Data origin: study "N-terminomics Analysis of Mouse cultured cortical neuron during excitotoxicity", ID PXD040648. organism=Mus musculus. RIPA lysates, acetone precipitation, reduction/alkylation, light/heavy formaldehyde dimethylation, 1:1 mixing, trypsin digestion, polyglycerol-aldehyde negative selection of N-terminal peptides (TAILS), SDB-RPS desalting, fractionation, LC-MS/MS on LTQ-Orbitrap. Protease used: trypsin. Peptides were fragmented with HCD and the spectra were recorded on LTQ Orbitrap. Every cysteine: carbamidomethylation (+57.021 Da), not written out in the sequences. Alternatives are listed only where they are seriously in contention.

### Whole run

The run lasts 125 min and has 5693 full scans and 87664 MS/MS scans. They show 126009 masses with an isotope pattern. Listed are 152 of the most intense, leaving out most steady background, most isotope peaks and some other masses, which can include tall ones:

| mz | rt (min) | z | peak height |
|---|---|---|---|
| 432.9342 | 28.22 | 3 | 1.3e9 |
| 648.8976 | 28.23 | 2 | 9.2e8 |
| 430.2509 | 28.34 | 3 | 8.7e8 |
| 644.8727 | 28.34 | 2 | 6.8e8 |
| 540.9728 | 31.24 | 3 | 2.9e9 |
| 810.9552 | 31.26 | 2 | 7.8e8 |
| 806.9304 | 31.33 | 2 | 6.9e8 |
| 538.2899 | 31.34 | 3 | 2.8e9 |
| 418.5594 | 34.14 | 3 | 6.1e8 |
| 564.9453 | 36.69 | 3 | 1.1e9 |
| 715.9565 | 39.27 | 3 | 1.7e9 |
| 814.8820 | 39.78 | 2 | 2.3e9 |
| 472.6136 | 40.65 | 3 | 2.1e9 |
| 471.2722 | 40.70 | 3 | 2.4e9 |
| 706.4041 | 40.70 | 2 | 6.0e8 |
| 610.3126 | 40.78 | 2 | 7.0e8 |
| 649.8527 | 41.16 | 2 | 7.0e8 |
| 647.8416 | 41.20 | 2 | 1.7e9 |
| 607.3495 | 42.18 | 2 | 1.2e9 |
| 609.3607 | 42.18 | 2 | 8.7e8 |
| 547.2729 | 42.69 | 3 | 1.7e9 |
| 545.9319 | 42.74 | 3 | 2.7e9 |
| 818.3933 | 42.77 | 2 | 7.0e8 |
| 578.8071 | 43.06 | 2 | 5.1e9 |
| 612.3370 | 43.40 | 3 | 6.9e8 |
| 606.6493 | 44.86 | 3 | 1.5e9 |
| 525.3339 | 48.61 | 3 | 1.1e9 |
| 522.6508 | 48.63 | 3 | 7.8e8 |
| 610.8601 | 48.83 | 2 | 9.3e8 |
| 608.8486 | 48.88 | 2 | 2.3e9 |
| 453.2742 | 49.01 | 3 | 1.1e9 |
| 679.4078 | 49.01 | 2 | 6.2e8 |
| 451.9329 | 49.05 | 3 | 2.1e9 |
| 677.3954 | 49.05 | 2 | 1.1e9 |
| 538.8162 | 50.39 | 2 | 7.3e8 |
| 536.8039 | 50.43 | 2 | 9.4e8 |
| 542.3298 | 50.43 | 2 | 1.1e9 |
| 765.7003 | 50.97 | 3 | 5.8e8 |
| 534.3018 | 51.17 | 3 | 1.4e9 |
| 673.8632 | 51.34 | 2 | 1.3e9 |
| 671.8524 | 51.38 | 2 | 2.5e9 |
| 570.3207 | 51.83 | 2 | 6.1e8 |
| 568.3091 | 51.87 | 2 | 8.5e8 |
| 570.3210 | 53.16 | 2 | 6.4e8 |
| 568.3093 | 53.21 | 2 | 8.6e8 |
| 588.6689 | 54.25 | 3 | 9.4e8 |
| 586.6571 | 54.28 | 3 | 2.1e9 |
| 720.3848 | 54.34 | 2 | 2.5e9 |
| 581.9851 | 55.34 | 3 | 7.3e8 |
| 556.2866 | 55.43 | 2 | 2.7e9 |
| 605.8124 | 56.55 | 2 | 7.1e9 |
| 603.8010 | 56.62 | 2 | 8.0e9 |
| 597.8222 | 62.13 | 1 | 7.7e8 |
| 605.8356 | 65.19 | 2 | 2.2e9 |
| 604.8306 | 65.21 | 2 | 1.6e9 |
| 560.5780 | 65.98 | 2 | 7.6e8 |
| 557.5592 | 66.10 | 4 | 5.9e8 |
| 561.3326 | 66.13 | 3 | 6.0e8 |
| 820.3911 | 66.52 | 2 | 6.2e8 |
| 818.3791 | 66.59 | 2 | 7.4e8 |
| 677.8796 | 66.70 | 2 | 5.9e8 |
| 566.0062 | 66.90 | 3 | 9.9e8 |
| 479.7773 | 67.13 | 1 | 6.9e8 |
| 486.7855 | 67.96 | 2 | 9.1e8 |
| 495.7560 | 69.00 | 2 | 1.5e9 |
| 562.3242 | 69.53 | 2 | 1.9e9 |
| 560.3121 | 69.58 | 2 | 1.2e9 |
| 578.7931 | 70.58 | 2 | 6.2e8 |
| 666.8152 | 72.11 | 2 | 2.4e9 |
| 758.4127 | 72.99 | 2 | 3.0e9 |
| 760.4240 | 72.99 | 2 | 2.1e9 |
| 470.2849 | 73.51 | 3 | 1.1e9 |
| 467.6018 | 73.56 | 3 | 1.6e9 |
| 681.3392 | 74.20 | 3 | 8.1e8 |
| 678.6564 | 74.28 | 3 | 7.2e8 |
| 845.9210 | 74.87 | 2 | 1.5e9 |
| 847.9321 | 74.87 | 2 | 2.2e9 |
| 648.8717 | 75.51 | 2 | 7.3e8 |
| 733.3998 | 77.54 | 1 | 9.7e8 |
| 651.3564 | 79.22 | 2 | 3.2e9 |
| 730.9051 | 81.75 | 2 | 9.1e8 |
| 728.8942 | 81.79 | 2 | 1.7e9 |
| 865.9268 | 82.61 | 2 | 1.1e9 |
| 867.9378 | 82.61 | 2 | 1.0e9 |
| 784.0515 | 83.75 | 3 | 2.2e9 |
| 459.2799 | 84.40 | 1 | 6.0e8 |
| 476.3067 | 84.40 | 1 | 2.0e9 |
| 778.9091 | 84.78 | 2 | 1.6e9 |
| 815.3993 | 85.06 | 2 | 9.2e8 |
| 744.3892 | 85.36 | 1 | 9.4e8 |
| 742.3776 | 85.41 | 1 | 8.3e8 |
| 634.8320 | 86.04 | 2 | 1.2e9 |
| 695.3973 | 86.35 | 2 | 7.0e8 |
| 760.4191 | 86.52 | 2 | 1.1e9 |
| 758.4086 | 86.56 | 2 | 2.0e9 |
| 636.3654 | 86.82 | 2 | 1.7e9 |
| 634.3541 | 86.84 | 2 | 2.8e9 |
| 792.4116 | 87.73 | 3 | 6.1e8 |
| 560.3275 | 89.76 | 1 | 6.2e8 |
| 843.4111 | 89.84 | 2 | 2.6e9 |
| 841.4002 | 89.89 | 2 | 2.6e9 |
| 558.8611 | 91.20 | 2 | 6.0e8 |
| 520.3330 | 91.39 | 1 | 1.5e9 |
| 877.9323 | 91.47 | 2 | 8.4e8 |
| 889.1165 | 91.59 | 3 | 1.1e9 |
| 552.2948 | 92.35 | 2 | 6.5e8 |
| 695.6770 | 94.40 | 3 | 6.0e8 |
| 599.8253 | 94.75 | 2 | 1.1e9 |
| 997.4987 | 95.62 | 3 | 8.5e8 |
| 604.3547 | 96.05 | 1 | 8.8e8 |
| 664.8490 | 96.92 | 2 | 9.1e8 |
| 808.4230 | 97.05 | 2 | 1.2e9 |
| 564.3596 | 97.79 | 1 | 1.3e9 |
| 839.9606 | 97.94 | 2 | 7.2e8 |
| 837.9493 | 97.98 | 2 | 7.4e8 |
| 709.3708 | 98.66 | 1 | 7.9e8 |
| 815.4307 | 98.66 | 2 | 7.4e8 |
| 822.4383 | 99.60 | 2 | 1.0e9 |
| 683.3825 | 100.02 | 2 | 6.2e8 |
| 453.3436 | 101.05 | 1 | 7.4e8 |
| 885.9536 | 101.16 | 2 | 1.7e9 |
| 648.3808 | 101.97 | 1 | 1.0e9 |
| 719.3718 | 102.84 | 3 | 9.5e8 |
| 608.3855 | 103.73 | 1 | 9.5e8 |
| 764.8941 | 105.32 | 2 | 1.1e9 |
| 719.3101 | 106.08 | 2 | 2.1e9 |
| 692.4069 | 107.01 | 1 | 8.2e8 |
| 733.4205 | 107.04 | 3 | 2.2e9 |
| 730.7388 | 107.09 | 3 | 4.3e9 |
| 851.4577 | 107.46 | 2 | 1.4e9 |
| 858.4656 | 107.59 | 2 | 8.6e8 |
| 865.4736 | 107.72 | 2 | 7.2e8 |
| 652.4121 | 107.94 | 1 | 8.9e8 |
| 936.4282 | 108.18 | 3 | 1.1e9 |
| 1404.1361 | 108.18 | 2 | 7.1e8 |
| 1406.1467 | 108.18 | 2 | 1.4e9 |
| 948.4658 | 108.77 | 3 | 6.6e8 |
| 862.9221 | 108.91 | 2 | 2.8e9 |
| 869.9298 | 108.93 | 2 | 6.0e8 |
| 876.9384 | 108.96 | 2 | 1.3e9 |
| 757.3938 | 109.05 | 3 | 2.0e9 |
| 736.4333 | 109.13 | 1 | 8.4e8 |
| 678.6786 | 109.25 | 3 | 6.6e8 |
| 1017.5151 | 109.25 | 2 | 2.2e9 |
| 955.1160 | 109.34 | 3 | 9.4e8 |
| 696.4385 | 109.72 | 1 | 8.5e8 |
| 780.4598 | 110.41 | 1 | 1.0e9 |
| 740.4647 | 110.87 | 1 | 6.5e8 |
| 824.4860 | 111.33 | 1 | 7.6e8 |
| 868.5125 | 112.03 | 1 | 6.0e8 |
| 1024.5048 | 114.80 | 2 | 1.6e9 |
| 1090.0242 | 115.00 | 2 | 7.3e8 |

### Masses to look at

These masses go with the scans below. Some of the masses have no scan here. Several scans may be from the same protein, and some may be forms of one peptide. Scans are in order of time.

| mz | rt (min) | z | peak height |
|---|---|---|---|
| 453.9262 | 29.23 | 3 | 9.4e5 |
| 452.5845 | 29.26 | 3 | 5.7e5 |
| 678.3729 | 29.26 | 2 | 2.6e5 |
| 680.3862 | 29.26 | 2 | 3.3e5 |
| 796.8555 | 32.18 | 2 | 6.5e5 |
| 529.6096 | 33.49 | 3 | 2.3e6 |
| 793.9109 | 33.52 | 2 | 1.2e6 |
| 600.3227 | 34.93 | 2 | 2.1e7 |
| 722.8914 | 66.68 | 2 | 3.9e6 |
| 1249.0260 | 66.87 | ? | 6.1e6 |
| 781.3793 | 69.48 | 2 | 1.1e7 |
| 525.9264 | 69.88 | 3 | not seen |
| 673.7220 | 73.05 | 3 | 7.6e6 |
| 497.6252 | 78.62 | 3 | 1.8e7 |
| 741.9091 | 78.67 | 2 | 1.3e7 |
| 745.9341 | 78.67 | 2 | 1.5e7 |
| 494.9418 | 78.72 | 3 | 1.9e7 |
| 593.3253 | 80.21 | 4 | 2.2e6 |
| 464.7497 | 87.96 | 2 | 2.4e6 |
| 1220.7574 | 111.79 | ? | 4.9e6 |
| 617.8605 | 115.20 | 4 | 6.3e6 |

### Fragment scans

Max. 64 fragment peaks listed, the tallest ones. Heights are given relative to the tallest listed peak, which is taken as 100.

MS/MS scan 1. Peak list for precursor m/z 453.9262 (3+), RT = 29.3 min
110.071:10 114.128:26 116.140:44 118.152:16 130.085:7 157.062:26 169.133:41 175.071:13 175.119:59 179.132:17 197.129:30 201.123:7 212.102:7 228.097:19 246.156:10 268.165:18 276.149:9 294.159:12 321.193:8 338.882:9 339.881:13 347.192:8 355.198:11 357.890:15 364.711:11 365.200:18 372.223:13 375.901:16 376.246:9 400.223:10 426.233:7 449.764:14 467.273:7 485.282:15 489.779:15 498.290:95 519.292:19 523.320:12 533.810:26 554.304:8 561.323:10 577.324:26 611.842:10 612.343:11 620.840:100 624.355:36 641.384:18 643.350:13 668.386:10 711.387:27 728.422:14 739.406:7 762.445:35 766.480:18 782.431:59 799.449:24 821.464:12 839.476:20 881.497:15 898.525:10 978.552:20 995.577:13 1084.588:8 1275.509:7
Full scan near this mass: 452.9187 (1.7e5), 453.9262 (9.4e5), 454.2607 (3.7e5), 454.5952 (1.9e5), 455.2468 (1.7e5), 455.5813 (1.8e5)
Proposed peptide: [Dimethyl:2H(4)]-SSSAPVASPNVRR
Estimated probability: 0.90
Assigned peaks: 157.06 = int. SS-H2O, 169.13 = int. PV-CO, 175.07 = int. SS, 175.12 = y1, 179.13 = a2, 197.13 = int. PV, 212.10 = int. PN, 268.17 = int. APV, 276.15 = b3-H2O, 294.16 = b3, 321.19 = y5^2+, 347.19 = b4-H2O, 355.20 = int. SAPV, 364.71 = y6^2+, 365.20 = b4, 400.22 = y7^2+, 449.76 = y8^2+, 467.27 = int. PNVR, 489.78 = y9-NH3^2+, 498.29 = y9^2+, 533.81 = y10^2+, 561.32 = b6, 577.32 = y11^2+, 611.84 = y12-H2O^2+, 612.34 = y12-H2O^2+ isotope, 620.84 = y12^2+, 624.36 = y5-NH3, 641.38 = y5, 711.39 = y6-NH3, 728.42 = y6, 782.43 = y7-NH3, 799.45 = y7, 881.50 = y8-NH3, 898.53 = y8, 978.55 = y9-NH3, 995.58 = y9

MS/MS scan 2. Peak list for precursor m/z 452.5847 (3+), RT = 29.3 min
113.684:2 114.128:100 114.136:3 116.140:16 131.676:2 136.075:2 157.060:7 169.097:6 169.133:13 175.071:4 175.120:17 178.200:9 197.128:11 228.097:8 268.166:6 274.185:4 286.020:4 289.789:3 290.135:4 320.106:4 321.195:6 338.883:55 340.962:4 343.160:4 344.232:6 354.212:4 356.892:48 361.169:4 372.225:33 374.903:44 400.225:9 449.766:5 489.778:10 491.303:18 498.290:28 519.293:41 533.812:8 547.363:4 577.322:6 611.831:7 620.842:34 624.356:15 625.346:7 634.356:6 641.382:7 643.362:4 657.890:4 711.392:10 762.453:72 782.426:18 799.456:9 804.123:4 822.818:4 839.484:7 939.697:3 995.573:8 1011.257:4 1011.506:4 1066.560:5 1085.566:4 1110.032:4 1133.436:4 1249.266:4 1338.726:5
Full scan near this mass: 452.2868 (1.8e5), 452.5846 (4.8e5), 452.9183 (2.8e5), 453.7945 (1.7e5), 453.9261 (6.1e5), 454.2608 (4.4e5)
Against scan 1, this peptide measures about 4.02 Da lighter. The peaks in common include scan 1's y7, y7^2+, y8^2+, y9, y9^2+, y10^2+, y11^2+ and y12^2+. Shifted by that mass: that scan's b3 to 290.14, b4 to 361.17.
Proposed peptide: [Dimethyl]-SSSAPVASPNVRR
Estimated probability: 0.90
Assigned peaks: 175.12 = y1, 268.17 = int. APV, 290.14 = b3, 321.20 = y5^2+, 343.16 = b4-H2O, 361.17 = b4, 400.23 = y7^2+, 449.77 = y8^2+, 489.78 = y9-NH3^2+, 498.29 = y9^2+, 533.81 = y10^2+, 577.32 = y11^2+, 611.83 = y12-H2O^2+, 620.84 = y12^2+, 624.36 = y5-NH3, 641.38 = y5, 711.39 = y6-NH3, 782.43 = y7-NH3, 799.46 = y7, 995.57 = y9

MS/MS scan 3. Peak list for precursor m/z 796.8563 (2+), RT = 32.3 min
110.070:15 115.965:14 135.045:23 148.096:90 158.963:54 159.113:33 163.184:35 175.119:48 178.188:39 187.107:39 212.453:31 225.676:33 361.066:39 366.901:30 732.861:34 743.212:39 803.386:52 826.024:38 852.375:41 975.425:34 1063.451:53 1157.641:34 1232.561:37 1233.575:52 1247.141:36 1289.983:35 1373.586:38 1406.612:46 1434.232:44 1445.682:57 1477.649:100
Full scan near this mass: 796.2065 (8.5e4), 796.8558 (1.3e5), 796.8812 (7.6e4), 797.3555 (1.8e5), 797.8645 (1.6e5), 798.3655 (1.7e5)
Proposed peptide: [Dimethyl]-SASSGAEGDVSSEREP
Estimated probability: 0.40
Assigned peaks: 159.11 = a2, 187.11 = b2, 803.39 = y7, 975.43 = y9, 1063.45 = b12, 1232.56 = y12, 1406.61 = y14, 1477.65 = b15

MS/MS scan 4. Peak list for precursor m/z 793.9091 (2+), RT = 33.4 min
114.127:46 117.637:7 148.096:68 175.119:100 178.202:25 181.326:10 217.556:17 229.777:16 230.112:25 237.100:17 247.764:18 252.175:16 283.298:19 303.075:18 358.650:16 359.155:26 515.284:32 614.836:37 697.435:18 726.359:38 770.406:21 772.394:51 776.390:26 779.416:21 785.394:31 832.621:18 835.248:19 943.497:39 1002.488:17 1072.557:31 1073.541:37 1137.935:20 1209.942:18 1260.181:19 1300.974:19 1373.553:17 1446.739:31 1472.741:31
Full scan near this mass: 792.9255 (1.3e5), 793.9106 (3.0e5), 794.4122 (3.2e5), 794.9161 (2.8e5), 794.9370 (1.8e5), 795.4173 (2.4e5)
Proposed peptide: [Dimethyl]-SNEK[Dimethyl]EQLQGLNDR
Estimated probability: 0.90
Assigned peaks: 175.12 = y1, 230.11 = b2, 359.16 = b3, 515.28 = b4, 614.84 = y10^2+, 772.39 = b6, 785.39 = precursor-NH3^2+, 943.50 = y8, 1072.56 = y9

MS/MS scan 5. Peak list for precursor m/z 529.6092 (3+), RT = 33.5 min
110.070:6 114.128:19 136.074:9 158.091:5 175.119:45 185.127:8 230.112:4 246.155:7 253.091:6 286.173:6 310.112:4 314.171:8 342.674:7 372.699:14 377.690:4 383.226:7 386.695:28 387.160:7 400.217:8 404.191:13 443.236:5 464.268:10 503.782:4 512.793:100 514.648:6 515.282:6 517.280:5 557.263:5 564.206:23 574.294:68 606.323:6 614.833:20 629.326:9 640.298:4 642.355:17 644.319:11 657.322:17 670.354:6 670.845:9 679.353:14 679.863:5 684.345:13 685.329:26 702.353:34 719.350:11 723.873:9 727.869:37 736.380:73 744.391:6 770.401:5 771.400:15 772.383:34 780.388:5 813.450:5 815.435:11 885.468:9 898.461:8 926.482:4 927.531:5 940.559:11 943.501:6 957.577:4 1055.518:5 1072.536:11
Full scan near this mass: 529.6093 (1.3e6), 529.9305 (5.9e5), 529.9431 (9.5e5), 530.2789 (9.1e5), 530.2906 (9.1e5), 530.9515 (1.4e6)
Same neutral mass as scan 4, in a different charge state and at about the same time. Shared peaks include scan 4's b2, b4, b6, y1, y8, y9 and y10^2+.
Proposed peptide: [Dimethyl]-SNEK[Dimethyl]EQLQGLNDR
Estimated probability: 0.90
Assigned peaks: 158.09 = y1-NH3, 175.12 = y1, 230.11 = b2, 286.17 = int. EK[Dimethyl], 342.67 = y6-H2O^2+, 377.69 = b6-H2O^2+, 386.70 = b6^2+, 387.16 = y3-NH3, 400.22 = int. NEK[Dimethyl], 404.19 = y3, 443.24 = b7^2+, 515.28 = b4, 557.26 = y5-NH3, 574.29 = y5, 606.32 = y10-NH3^2+, 614.83 = y10^2+, 644.32 = b5, 670.35 = y11-H2O^2+, 670.85 = y11-NH3^2+, 679.35 = y11^2+, 684.35 = y6-H2O, 685.33 = y6-NH3, 702.35 = y6, 727.87 = y12-NH3^2+, 736.38 = y12^2+, 744.39 = a6, 772.38 = b6, 815.44 = y7, 885.47 = b7, 943.50 = y8, 1055.52 = y9-NH3, 1072.54 = y9

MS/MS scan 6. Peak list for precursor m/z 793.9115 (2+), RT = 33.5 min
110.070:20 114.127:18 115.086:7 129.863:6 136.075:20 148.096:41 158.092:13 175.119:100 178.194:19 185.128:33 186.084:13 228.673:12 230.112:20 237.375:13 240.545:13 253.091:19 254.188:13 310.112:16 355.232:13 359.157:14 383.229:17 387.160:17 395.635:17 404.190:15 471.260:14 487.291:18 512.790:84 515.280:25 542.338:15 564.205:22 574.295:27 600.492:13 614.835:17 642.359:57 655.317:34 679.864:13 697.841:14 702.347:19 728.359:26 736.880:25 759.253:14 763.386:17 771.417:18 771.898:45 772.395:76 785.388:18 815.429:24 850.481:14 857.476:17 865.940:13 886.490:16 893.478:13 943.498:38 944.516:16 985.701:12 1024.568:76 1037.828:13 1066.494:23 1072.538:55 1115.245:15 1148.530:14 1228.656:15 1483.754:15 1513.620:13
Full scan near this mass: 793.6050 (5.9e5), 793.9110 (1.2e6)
Same neutral mass as scan 5, in a different charge state and at about the same time. Shared peaks include scan 5's y1, y3, y5, y6, y7, y8, y9 and y10^2+.
Proposed peptide: [Dimethyl]-SNEK[Dimethyl]EQLQGLNDR
Estimated probability: 0.90
Assigned peaks: 158.09 = y1-NH3, 175.12 = y1, 230.11 = b2, 359.16 = b3, 387.16 = y3-NH3, 404.19 = y3, 487.29 = a4, 515.28 = b4, 574.30 = y5, 614.84 = y10^2+, 697.84 = b12-H2O^2+, 702.35 = y6, 772.40 = b6, 785.39 = precursor-NH3^2+, 815.43 = y7, 943.50 = y8, 1072.54 = y9, 1228.66 = y10

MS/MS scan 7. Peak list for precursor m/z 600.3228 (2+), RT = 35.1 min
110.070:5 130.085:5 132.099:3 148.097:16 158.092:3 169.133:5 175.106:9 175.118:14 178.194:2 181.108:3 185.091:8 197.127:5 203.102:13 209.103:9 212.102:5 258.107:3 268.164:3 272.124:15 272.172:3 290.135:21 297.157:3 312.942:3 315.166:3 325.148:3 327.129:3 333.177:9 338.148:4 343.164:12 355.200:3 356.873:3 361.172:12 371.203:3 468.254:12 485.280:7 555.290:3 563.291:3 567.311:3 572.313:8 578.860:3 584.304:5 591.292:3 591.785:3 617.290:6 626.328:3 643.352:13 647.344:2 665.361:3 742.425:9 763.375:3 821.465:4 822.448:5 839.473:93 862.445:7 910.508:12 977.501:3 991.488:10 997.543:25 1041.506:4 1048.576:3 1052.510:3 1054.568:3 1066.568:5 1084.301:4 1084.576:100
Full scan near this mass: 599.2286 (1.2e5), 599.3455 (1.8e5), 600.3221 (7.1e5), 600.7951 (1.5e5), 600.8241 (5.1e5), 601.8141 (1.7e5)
Relative to scan 2, this peptide measures about 156.10 Da lighter. The peaks in common include that scan's b3, b4 and y1. Shifted by that mass: that scan's y5 to 485.28 (y4 here), y7 to 643.35 (y6 here), y9 to 839.47 (y8 here).
Proposed peptide: [Dimethyl]-SSSAPVASPNVR
Estimated probability: 0.90
Assigned peaks: 158.09 = y1-NH3, 169.13 = int. PV-CO, 175.11 = a2, 175.12 = y1, 185.09 = b2-H2O, 197.13 = int. PV, 203.10 = b2, 212.10 = int. PN, 268.16 = int. APV, 272.12 = b3-H2O, 290.14 = b3, 333.18 = a4, 343.16 = b4-H2O, 355.20 = int. SAPV, 361.17 = b4, 371.20 = y3-NH3, 468.25 = y4-NH3, 485.28 = y4, 555.29 = y5-NH3, 572.31 = y5, 626.33 = y6-NH3, 643.35 = y6, 742.43 = y7, 821.47 = y8-H2O, 822.45 = y8-NH3, 839.47 = y8, 910.51 = y9, 997.54 = y10, 1066.57 = y11-H2O, 1084.58 = y11

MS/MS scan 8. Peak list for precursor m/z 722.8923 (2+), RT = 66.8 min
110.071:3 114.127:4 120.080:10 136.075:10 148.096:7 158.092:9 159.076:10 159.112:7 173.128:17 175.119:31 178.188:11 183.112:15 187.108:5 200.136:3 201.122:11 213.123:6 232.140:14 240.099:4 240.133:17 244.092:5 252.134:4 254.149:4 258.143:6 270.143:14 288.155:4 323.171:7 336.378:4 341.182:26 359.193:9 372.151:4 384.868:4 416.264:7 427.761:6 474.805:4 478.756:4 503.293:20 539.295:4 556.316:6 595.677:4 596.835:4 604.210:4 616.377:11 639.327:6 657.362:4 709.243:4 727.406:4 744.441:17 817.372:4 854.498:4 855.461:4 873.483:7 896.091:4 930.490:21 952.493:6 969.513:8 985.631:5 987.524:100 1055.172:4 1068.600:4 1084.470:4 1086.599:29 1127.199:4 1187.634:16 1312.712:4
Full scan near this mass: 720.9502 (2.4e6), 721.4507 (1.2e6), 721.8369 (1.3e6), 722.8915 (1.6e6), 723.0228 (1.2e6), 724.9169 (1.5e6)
Proposed peptide: ASVTVGGEQISAIGR
Estimated probability: 0.99
Assigned peaks: 158.09 = y1-NH3, 159.08 = b2, 159.11 = int. SV-CO, 173.13 = int. VT-CO, 175.12 = y1, 183.11 = int. VT-H2O, 187.11 = int. SV, 201.12 = int. VT, 232.14 = y2, 240.13 = b3-H2O, 244.09 = int. GGE, 258.14 = b3, 270.14 = int. SVT-H2O, 288.16 = int. SVT, 341.18 = b4-H2O, 359.19 = b4, 372.15 = int. GGEQ, 416.26 = y4, 503.29 = y5, 616.38 = y6, 727.41 = y7-NH3, 744.44 = y7, 855.46 = y8-H2O, 873.48 = y8, 930.49 = y9, 969.51 = y10-H2O, 987.52 = y10, 1068.60 = y11-H2O, 1086.60 = y11, 1187.63 = y12

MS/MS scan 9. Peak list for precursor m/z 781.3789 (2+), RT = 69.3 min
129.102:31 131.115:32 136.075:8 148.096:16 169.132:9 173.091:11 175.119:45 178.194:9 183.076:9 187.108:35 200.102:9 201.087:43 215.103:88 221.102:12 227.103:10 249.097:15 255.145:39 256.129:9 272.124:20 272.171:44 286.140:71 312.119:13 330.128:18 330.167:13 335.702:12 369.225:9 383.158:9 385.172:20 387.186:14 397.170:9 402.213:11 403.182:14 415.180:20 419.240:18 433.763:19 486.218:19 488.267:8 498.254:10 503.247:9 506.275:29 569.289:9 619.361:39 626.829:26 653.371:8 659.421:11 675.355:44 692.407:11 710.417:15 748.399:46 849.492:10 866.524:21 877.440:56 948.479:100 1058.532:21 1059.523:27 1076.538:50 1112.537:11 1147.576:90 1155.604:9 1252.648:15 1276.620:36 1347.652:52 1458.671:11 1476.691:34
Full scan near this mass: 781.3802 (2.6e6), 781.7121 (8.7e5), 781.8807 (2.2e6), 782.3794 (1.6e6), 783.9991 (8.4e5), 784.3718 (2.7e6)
Proposed peptide: AE[Methyl]AEAQAEELSFPR
Estimated probability: 0.85
Assigned peaks: 173.09 = int. AE-CO, 175.12 = y1, 183.08 = int. AE-H2O, 187.11 = a2, 200.10 = int. AQ, 201.09 = int. AE, 215.10 = b2, 255.15 = y2-NH3, 272.12 = int. AEA, 272.17 = y2, 286.14 = b3, 312.12 = int. AEE-H2O, 330.13 = int. AEE, 330.17 = int. ELS, 387.19 = a4, 397.17 = b4-H2O, 402.21 = y3-NH3, 415.18 = b4, 419.24 = y3, 486.22 = b5, 488.27 = y4-H2O, 506.28 = y4, 619.36 = y5, 748.40 = y6, 877.44 = y7, 948.48 = y8, 1058.53 = y9-H2O, 1076.54 = y9, 1147.58 = y10, 1276.62 = y11, 1347.65 = y12

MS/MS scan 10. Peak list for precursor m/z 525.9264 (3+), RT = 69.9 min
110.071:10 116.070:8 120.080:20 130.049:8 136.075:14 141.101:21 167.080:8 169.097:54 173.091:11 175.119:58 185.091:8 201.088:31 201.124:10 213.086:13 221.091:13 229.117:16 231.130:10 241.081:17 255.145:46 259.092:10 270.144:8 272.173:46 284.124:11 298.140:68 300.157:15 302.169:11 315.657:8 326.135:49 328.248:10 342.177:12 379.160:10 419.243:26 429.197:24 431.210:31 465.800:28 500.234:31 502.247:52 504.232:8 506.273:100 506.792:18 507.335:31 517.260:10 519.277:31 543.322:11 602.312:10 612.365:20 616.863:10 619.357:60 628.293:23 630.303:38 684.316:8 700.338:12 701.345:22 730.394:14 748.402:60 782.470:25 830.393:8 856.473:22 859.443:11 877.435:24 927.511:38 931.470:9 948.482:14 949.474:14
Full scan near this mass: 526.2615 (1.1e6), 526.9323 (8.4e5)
Compared with scan 9, this peptide measures about 14.01 Da heavier. Shared peaks include that scan's y1, y2, y3, y4, y5, y6, y7 and y8. Moved by the same mass: that scan's b2 to 229.12, b3 to 300.16, b4 to 429.20, b5 to 500.23.
Proposed peptide: [Dimethyl]-AEAEAQAEELSFPR
Estimated probability: 0.90
Assigned peaks: 120.08 = Imm-F, 173.09 = int. EA-CO, 175.12 = y1, 201.09 = int. EA, 201.12 = a2, 229.12 = b2, 241.08 = int. EE-H2O, 255.15 = y2-NH3, 259.09 = int. EE, 272.17 = y2, 300.16 = b3, 419.24 = y3, 429.20 = b4, 500.23 = b5, 506.27 = y4, 619.36 = y5, 628.29 = b6, 630.30 = y11-NH3^2+, 730.39 = y6-H2O, 748.40 = y6, 859.44 = y7-H2O, 877.44 = y7, 948.48 = y8

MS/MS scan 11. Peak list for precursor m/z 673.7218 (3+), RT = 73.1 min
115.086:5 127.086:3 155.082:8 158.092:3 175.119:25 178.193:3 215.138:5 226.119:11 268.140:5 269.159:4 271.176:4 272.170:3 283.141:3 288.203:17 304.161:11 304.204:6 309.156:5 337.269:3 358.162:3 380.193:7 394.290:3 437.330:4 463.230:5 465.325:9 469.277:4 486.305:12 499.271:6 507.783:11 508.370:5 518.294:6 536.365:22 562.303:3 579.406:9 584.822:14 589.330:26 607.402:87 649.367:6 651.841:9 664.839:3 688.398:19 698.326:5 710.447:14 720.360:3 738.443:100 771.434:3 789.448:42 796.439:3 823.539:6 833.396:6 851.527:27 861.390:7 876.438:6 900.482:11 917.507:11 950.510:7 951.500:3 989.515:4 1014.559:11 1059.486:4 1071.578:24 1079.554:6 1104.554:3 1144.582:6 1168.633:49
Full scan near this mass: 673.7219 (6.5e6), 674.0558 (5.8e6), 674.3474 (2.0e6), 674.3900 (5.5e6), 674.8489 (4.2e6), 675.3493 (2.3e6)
Proposed peptide: [Dimethyl:2H(4)]-SGK[Dimethyl:2H(4)]GAAAMIPGPQTVATEIR
Estimated probability: 0.90
Assigned peaks: 127.09 = int. PG-CO, 155.08 = int. PG, 158.09 = y1-NH3, 175.12 = y1, 226.12 = int. PQ, 271.18 = y2-NH3, 283.14 = int. GPQ, 288.20 = y2, 304.20 = b7^2+, 337.27 = b3, 380.19 = int. PGPQ, 394.29 = b4, 437.33 = a5, 465.33 = b5, 499.27 = y9-NH3^2+, 507.78 = y9^2+, 508.37 = a6, 518.29 = y4, 536.37 = b6, 579.41 = a7, 584.82 = y11^2+, 589.33 = y5, 607.40 = b7, 688.40 = y6, 710.45 = a8, 738.44 = b8, 771.43 = y7-H2O, 789.45 = y7, 851.53 = b9, 900.48 = y8-NH3, 917.51 = y8, 1014.56 = y9, 1071.58 = y10, 1168.63 = y11

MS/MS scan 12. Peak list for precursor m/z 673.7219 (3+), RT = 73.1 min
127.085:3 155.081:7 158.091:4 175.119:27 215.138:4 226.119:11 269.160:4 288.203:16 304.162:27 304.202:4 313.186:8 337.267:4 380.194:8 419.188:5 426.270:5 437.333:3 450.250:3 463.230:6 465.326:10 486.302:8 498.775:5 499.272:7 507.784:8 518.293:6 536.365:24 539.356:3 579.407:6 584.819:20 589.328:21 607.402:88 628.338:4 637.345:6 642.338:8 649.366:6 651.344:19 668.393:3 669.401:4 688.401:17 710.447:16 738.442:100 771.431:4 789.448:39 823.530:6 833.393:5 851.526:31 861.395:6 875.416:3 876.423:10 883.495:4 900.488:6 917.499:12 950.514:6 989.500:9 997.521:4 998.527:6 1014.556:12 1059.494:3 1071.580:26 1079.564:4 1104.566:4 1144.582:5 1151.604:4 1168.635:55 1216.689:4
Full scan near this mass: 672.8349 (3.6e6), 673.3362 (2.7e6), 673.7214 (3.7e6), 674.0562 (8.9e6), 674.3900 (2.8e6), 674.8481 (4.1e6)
The same precursor as scan 11 and at about the same time. The peaks in common include scan 11's y6, y7, y8, y9, y9^2+, y10, y11 and y11^2+.
Proposed peptide: [Dimethyl:2H(4)]-SGK[Dimethyl:2H(4)]GAAAMIPGPQTVATEIR
Estimated probability: 0.90
Assigned peaks: 127.09 = int. PG-CO, 155.08 = int. PG, 158.09 = y1-NH3, 175.12 = y1, 226.12 = int. PQ, 288.20 = y2, 304.20 = b7^2+, 337.27 = b3, 380.19 = int. PGPQ, 426.27 = b9^2+, 437.33 = a5, 450.25 = y8-H2O^2+, 465.33 = b5, 498.78 = y9-H2O^2+, 499.27 = y9-NH3^2+, 507.78 = y9^2+, 518.29 = y4, 536.37 = b6, 579.41 = a7, 584.82 = y11^2+, 589.33 = y5, 607.40 = b7, 688.40 = y6, 710.45 = a8, 738.44 = b8, 771.43 = y7-H2O, 789.45 = y7, 823.53 = a9, 851.53 = b9, 900.49 = y8-NH3, 917.50 = y8, 997.52 = y9-NH3, 1014.56 = y9, 1071.58 = y10, 1151.60 = y11-NH3, 1168.64 = y11

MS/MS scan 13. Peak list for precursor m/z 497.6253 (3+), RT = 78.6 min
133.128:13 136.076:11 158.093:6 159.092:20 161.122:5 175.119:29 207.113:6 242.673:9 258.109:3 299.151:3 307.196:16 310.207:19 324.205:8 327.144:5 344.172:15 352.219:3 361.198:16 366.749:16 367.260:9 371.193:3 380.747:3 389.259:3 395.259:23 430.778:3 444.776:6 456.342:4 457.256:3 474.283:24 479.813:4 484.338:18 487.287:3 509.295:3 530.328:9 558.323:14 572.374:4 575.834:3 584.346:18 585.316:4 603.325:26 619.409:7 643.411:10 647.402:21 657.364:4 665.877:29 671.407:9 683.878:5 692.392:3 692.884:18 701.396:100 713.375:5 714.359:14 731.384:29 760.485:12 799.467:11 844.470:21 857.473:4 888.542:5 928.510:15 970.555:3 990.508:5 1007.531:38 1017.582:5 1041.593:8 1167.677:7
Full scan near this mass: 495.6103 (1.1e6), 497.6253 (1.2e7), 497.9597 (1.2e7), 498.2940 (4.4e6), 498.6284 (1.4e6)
Proposed peptide: [Dimethyl:2H(4)]-GAYK[Dimethyl:2H(4)]YIQELWR
Estimated probability: 0.90
Assigned peaks: 133.13 = a2, 136.08 = Imm-Y, 158.09 = y1-NH3, 159.09 = Imm-W, 161.12 = b2, 175.12 = y1, 242.67 = b4^2+, 258.11 = int. QE, 324.21 = b5^2+, 344.17 = y2-NH3, 361.20 = y2, 371.19 = int. IQE, 380.75 = b6^2+, 395.26 = int. AYK[Dimethyl:2H(4)], 444.78 = b7^2+, 456.34 = a4, 457.26 = y3-NH3, 474.28 = y3, 484.34 = b4, 487.29 = int. YK[Dimethyl:2H(4)]Y, 509.30 = b8^2+, 558.32 = int. AYK[Dimethyl:2H(4)]Y, 575.83 = y8-NH3^2+, 584.35 = y8^2+, 585.32 = y4-H2O, 603.33 = y4, 619.41 = a5, 647.40 = b5, 657.36 = y9-NH3^2+, 665.88 = y9^2+, 692.39 = y10-H2O^2+, 692.88 = y10-NH3^2+, 701.40 = y10^2+, 713.38 = y5-H2O, 714.36 = y5-NH3, 731.38 = y5, 760.49 = b6, 844.47 = y6, 888.54 = b7, 990.51 = y7-NH3, 1007.53 = y7, 1017.58 = b8, 1167.68 = y8

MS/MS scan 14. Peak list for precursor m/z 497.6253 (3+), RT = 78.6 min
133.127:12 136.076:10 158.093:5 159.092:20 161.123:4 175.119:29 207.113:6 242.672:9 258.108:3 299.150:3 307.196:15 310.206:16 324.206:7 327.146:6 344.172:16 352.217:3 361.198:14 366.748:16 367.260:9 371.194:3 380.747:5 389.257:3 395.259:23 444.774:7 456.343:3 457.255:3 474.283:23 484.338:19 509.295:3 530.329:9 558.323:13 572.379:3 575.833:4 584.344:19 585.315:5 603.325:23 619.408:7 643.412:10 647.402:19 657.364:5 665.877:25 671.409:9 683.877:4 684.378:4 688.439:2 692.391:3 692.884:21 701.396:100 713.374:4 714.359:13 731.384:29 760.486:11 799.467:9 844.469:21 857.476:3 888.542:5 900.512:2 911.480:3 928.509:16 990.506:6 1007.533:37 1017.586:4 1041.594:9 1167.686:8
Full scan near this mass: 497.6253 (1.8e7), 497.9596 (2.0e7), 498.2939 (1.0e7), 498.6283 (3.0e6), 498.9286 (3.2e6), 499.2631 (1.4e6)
The same precursor as scan 13 and at about the same time. Recurring here: scan 13's y4, y5, y6, y7, y8, y8^2+, y9^2+ and y10^2+.
Proposed peptide: [Dimethyl:2H(4)]-GAYK[Dimethyl:2H(4)]YIQELWR
Estimated probability: 0.90
Assigned peaks: 133.13 = a2, 136.08 = Imm-Y, 158.09 = y1-NH3, 159.09 = Imm-W, 161.12 = b2, 175.12 = y1, 242.67 = b4^2+, 258.11 = int. QE, 324.21 = b5^2+, 344.17 = y2-NH3, 361.20 = y2, 371.19 = int. IQE, 380.75 = b6^2+, 395.26 = int. AYK[Dimethyl:2H(4)], 444.77 = b7^2+, 456.34 = a4, 457.26 = y3-NH3, 474.28 = y3, 484.34 = b4, 509.30 = b8^2+, 558.32 = int. AYK[Dimethyl:2H(4)]Y, 575.83 = y8-NH3^2+, 584.34 = y8^2+, 585.32 = y4-H2O, 603.33 = y4, 619.41 = a5, 647.40 = b5, 657.36 = y9-NH3^2+, 665.88 = y9^2+, 692.39 = y10-H2O^2+, 692.88 = y10-NH3^2+, 701.40 = y10^2+, 713.37 = y5-H2O, 714.36 = y5-NH3, 731.38 = y5, 760.49 = b6, 844.47 = y6, 888.54 = b7, 990.51 = y7-NH3, 1007.53 = y7, 1017.59 = b8, 1167.69 = y8

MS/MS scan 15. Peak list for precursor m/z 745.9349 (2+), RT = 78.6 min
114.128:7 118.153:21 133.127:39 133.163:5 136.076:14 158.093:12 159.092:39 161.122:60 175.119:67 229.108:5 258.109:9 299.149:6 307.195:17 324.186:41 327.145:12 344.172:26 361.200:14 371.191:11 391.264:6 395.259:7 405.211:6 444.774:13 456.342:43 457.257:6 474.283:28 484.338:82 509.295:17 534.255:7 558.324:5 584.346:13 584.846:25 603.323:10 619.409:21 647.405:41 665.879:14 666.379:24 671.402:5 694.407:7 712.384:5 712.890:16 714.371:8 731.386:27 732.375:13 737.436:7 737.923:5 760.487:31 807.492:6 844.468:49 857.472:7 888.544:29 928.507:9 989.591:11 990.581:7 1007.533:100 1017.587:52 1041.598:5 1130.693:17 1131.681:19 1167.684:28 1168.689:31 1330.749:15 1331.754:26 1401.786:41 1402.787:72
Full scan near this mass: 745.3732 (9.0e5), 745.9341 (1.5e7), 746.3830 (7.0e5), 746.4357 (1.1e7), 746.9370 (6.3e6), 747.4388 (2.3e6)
The same neutral mass as scan 13, in a different charge state and at about the same time. Shared peaks include that scan's y3, y4, y5, y6, y7, y8, y8^2+ and y9^2+.
Proposed peptide: [Dimethyl:2H(4)]-GAYK[Dimethyl:2H(4)]YIQELWR
Estimated probability: 0.90
Assigned peaks: 133.13 = a2, 136.08 = Imm-Y, 158.09 = y1-NH3, 159.09 = Imm-W, 161.12 = b2, 175.12 = y1, 258.11 = int. QE, 324.19 = b3, 344.17 = y2-NH3, 361.20 = y2, 371.19 = int. IQE, 395.26 = int. AYK[Dimethyl:2H(4)], 405.21 = int. YIQ, 444.77 = b7^2+, 456.34 = a4, 457.26 = y3-NH3, 474.28 = y3, 484.34 = b4, 509.30 = b8^2+, 534.26 = int. YIQE, 558.32 = int. AYK[Dimethyl:2H(4)]Y, 584.35 = y8^2+, 603.32 = y4, 619.41 = a5, 647.41 = b5, 665.88 = y9^2+, 731.39 = y5, 760.49 = b6, 844.47 = y6, 888.54 = b7, 989.59 = a8, 1007.53 = y7, 1017.59 = b8, 1167.68 = y8, 1168.69 = y8 isotope, 1330.75 = y9, 1401.79 = y10

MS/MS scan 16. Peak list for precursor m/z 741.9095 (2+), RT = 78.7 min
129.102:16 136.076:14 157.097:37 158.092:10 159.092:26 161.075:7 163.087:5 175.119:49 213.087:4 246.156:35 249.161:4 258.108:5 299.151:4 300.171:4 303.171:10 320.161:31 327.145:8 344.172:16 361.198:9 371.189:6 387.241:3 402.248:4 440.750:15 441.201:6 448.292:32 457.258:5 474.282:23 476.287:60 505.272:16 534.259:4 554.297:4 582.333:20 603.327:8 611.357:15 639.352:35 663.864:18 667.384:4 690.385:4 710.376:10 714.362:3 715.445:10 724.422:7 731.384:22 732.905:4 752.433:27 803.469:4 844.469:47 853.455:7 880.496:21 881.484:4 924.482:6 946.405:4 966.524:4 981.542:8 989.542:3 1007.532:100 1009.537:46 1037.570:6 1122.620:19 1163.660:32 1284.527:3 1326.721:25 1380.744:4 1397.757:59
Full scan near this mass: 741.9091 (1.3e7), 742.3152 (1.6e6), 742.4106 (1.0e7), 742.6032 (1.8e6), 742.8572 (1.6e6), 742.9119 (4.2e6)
Relative to scan 13, this peptide measures about 8.05 Da lighter. The peaks in common include that scan's y1, y2, y3, y4, y5, y6 and y7. Moved by the same mass, divided by the ion's charge: scan 13's b4 to 476.29, b5 to 639.35, b6 to 752.43, b7 to 880.50, b7^2+ to 440.75.
Proposed peptide: [Dimethyl]-GAYK[Dimethyl]YIQELWR
Estimated probability: 0.90
Assigned peaks: 129.10 = a2, 136.08 = Imm-Y, 157.10 = b2, 158.09 = y1-NH3, 159.09 = Imm-W, 175.12 = y1, 258.11 = int. QE, 300.17 = int. LW, 320.16 = b3, 344.17 = y2-NH3, 361.20 = y2, 440.75 = b7^2+, 448.29 = a4, 457.26 = y3-NH3, 474.28 = y3, 476.29 = b4, 505.27 = b8^2+, 534.26 = int. YIQE, 554.30 = int. AYK[Dimethyl]Y, 582.33 = y8^2+, 603.33 = y4, 611.36 = a5, 639.35 = b5, 663.86 = y9^2+, 714.36 = y5-NH3, 731.38 = y5, 732.91 = precursor-H2O^2+, 752.43 = b6, 844.47 = y6, 880.50 = b7, 981.54 = a8, 1007.53 = y7, 1009.54 = b8, 1122.62 = b9, 1163.66 = y8, 1326.72 = y9, 1380.74 = y10-NH3, 1397.76 = y10

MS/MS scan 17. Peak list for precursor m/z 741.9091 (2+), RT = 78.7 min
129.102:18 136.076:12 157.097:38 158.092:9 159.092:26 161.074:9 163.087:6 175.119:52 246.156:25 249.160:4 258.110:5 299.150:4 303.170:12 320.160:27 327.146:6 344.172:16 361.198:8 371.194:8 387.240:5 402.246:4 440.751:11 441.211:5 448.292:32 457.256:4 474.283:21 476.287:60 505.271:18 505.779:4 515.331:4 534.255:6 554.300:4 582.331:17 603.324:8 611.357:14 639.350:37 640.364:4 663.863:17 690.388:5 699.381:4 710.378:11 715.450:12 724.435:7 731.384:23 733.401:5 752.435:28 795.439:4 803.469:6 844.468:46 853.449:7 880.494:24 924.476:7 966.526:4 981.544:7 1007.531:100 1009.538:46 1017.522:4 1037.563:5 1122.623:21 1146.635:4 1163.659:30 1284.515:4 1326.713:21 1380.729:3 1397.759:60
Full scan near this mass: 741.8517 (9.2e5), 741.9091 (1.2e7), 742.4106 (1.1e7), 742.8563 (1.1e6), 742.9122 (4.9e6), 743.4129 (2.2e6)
The same precursor as scan 16 and at about the same time. The peaks in common include scan 16's y5, y6, y7, y8, y8^2+, y9, y9^2+ and y10.
Proposed peptide: [Dimethyl]-GAYK[Dimethyl]YIQELWR
Estimated probability: 0.90
Assigned peaks: 129.10 = a2, 136.08 = Imm-Y, 157.10 = b2, 158.09 = y1-NH3, 159.09 = Imm-W, 175.12 = y1, 258.11 = int. QE, 320.16 = b3, 344.17 = y2-NH3, 361.20 = y2, 371.19 = int. IQE, 440.75 = b7^2+, 448.29 = a4, 457.26 = y3-NH3, 474.28 = y3, 476.29 = b4, 505.27 = b8^2+, 534.26 = int. YIQE, 554.30 = int. AYK[Dimethyl]Y, 582.33 = y8^2+, 603.32 = y4, 611.36 = a5, 639.35 = b5, 663.86 = y9^2+, 699.38 = y10^2+, 724.44 = a6, 731.38 = y5, 733.40 = precursor-NH3^2+, 752.44 = b6, 844.47 = y6, 880.49 = b7, 981.54 = a8, 1007.53 = y7, 1009.54 = b8, 1122.62 = b9, 1146.64 = y8-NH3, 1163.66 = y8, 1326.71 = y9, 1380.73 = y10-NH3, 1397.76 = y10

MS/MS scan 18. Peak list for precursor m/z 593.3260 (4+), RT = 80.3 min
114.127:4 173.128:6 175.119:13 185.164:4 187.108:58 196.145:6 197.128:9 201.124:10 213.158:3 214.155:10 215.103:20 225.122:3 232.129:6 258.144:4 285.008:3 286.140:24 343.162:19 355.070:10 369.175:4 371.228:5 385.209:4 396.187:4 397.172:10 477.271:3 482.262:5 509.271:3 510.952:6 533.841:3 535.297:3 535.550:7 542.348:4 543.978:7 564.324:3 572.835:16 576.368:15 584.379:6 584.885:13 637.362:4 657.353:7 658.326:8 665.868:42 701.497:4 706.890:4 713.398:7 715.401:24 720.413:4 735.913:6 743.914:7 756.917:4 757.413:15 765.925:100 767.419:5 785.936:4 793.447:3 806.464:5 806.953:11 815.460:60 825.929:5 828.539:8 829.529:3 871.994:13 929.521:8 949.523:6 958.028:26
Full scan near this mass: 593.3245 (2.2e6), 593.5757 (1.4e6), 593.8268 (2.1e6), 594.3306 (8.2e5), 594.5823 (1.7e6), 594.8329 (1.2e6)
Proposed peptide: DVQIGDIVTVGECRPLSK[Dimethyl]TVR
Estimated probability: 0.80
Assigned peaks: 173.13 = int. VT-CO, 175.12 = y1, 185.16 = int. IV-CO, 187.11 = a2, 201.12 = int. VT, 213.16 = int. IV, 215.10 = b2, 258.14 = int. TVG, 286.14 = int. IGD, 343.16 = b3, 385.21 = int. GDIV, 477.27 = y12^3+, 510.95 = y13^3+, 543.98 = y14^3+, 564.32 = y9-NH3^2+, 572.84 = y9^2+, 637.36 = y10^2+, 657.35 = y11-NH3^2+, 665.87 = y11^2+, 706.89 = y12-NH3^2+, 715.40 = y12^2+, 756.92 = y13-H2O^2+, 757.41 = y13-NH3^2+, 765.93 = y13^2+, 806.95 = y14-NH3^2+, 815.46 = y14^2+, 828.54 = y7, 871.99 = y15^2+, 929.52 = y16^2+, 958.03 = y17^2+

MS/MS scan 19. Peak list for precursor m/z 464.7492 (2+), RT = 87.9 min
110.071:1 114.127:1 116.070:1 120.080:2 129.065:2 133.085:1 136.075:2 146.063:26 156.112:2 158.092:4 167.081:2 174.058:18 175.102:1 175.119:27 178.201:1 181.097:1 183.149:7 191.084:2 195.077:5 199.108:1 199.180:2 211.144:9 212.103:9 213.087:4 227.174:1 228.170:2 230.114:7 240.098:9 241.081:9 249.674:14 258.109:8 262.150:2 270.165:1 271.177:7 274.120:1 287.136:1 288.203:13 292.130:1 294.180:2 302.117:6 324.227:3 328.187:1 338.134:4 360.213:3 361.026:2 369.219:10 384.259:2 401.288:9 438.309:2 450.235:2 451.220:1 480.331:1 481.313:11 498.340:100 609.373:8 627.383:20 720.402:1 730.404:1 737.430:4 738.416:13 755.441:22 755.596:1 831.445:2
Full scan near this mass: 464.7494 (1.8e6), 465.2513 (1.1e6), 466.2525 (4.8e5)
Proposed peptide: [Acetyl]-MQEPLLR
Estimated probability: 0.99
Assigned peaks: 146.06 = a1, 158.09 = y1-NH3, 174.06 = b1, 175.12 = y1, 183.15 = int. PL-CO, 199.18 = int. LL-CO, 211.14 = int. PL, 227.17 = int. LL, 230.11 = int. QE-CO, 240.10 = int. QE-H2O, 249.67 = y4^2+, 258.11 = int. QE, 271.18 = y2-NH3, 274.12 = a2, 288.20 = y2, 302.12 = b2, 324.23 = int. PLL, 369.22 = y6-H2O^2+, 384.26 = y3-NH3, 401.29 = y3, 480.33 = y4-H2O, 481.31 = y4-NH3, 498.34 = y4, 609.37 = y5-H2O, 627.38 = y5, 737.43 = y6-H2O, 738.42 = y6-NH3, 755.44 = y6

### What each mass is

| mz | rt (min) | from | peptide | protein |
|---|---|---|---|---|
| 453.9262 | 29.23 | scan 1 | [Dimethyl:2H(4)]-SSSAPVASPNVRR | Pc |
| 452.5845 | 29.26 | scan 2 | [Dimethyl]-SSSAPVASPNVRR | Pc |
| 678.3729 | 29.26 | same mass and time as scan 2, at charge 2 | [Dimethyl]-SSSAPVASPNVRR | Pc |
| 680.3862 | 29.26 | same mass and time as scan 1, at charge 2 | [Dimethyl:2H(4)]-SSSAPVASPNVRR | Pc |
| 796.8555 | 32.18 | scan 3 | [Dimethyl]-SASSGAEGDVSSEREP (only a guess) | Dtd1, if the peptide is right |
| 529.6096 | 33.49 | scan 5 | [Dimethyl]-SNEK[Dimethyl]EQLQGLNDR | Nefm |
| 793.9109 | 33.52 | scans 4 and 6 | [Dimethyl]-SNEK[Dimethyl]EQLQGLNDR | Nefm |
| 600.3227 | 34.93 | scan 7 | [Dimethyl]-SSSAPVASPNVR | Pc |
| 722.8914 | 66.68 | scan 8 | ASVTVGGEQISAIGR | Dtd1 |
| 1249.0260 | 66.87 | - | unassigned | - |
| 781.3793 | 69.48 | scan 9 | AE[Methyl]AEAQAEELSFPR | Pc |
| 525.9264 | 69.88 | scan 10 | [Dimethyl]-AEAEAQAEELSFPR | Pc |
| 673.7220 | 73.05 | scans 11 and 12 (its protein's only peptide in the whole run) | [Dimethyl:2H(4)]-SGK[Dimethyl:2H(4)]GAAAMIPGPQTVATEIR | Epb41l1 (rests on one peptide) |
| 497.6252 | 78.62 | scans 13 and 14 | [Dimethyl:2H(4)]-GAYK[Dimethyl:2H(4)]YIQELWR | Rpl15 |
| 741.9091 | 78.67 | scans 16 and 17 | [Dimethyl]-GAYK[Dimethyl]YIQELWR | Rpl15 |
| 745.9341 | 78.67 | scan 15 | [Dimethyl:2H(4)]-GAYK[Dimethyl:2H(4)]YIQELWR | Rpl15 |
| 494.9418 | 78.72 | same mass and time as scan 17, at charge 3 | [Dimethyl]-GAYK[Dimethyl]YIQELWR | Rpl15 |
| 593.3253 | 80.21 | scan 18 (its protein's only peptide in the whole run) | DVQIGDIVTVGECRPLSK[Dimethyl]TVR (uncertain) | Rps11, if the peptide is right (rests on one peptide) |
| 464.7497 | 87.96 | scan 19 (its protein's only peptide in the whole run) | [Acetyl]-MQEPLLR | Slc2a6 (rests on one peptide) |
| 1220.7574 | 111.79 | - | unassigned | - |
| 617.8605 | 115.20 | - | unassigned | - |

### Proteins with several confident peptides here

- Scans 1, 2, 7, 9 and 10: 3 peptides of Pyruvate carboxylase, mitochondrial (Pc, Q05920). These scans cover residues 19-31 and 929-942 of its 1178 residues.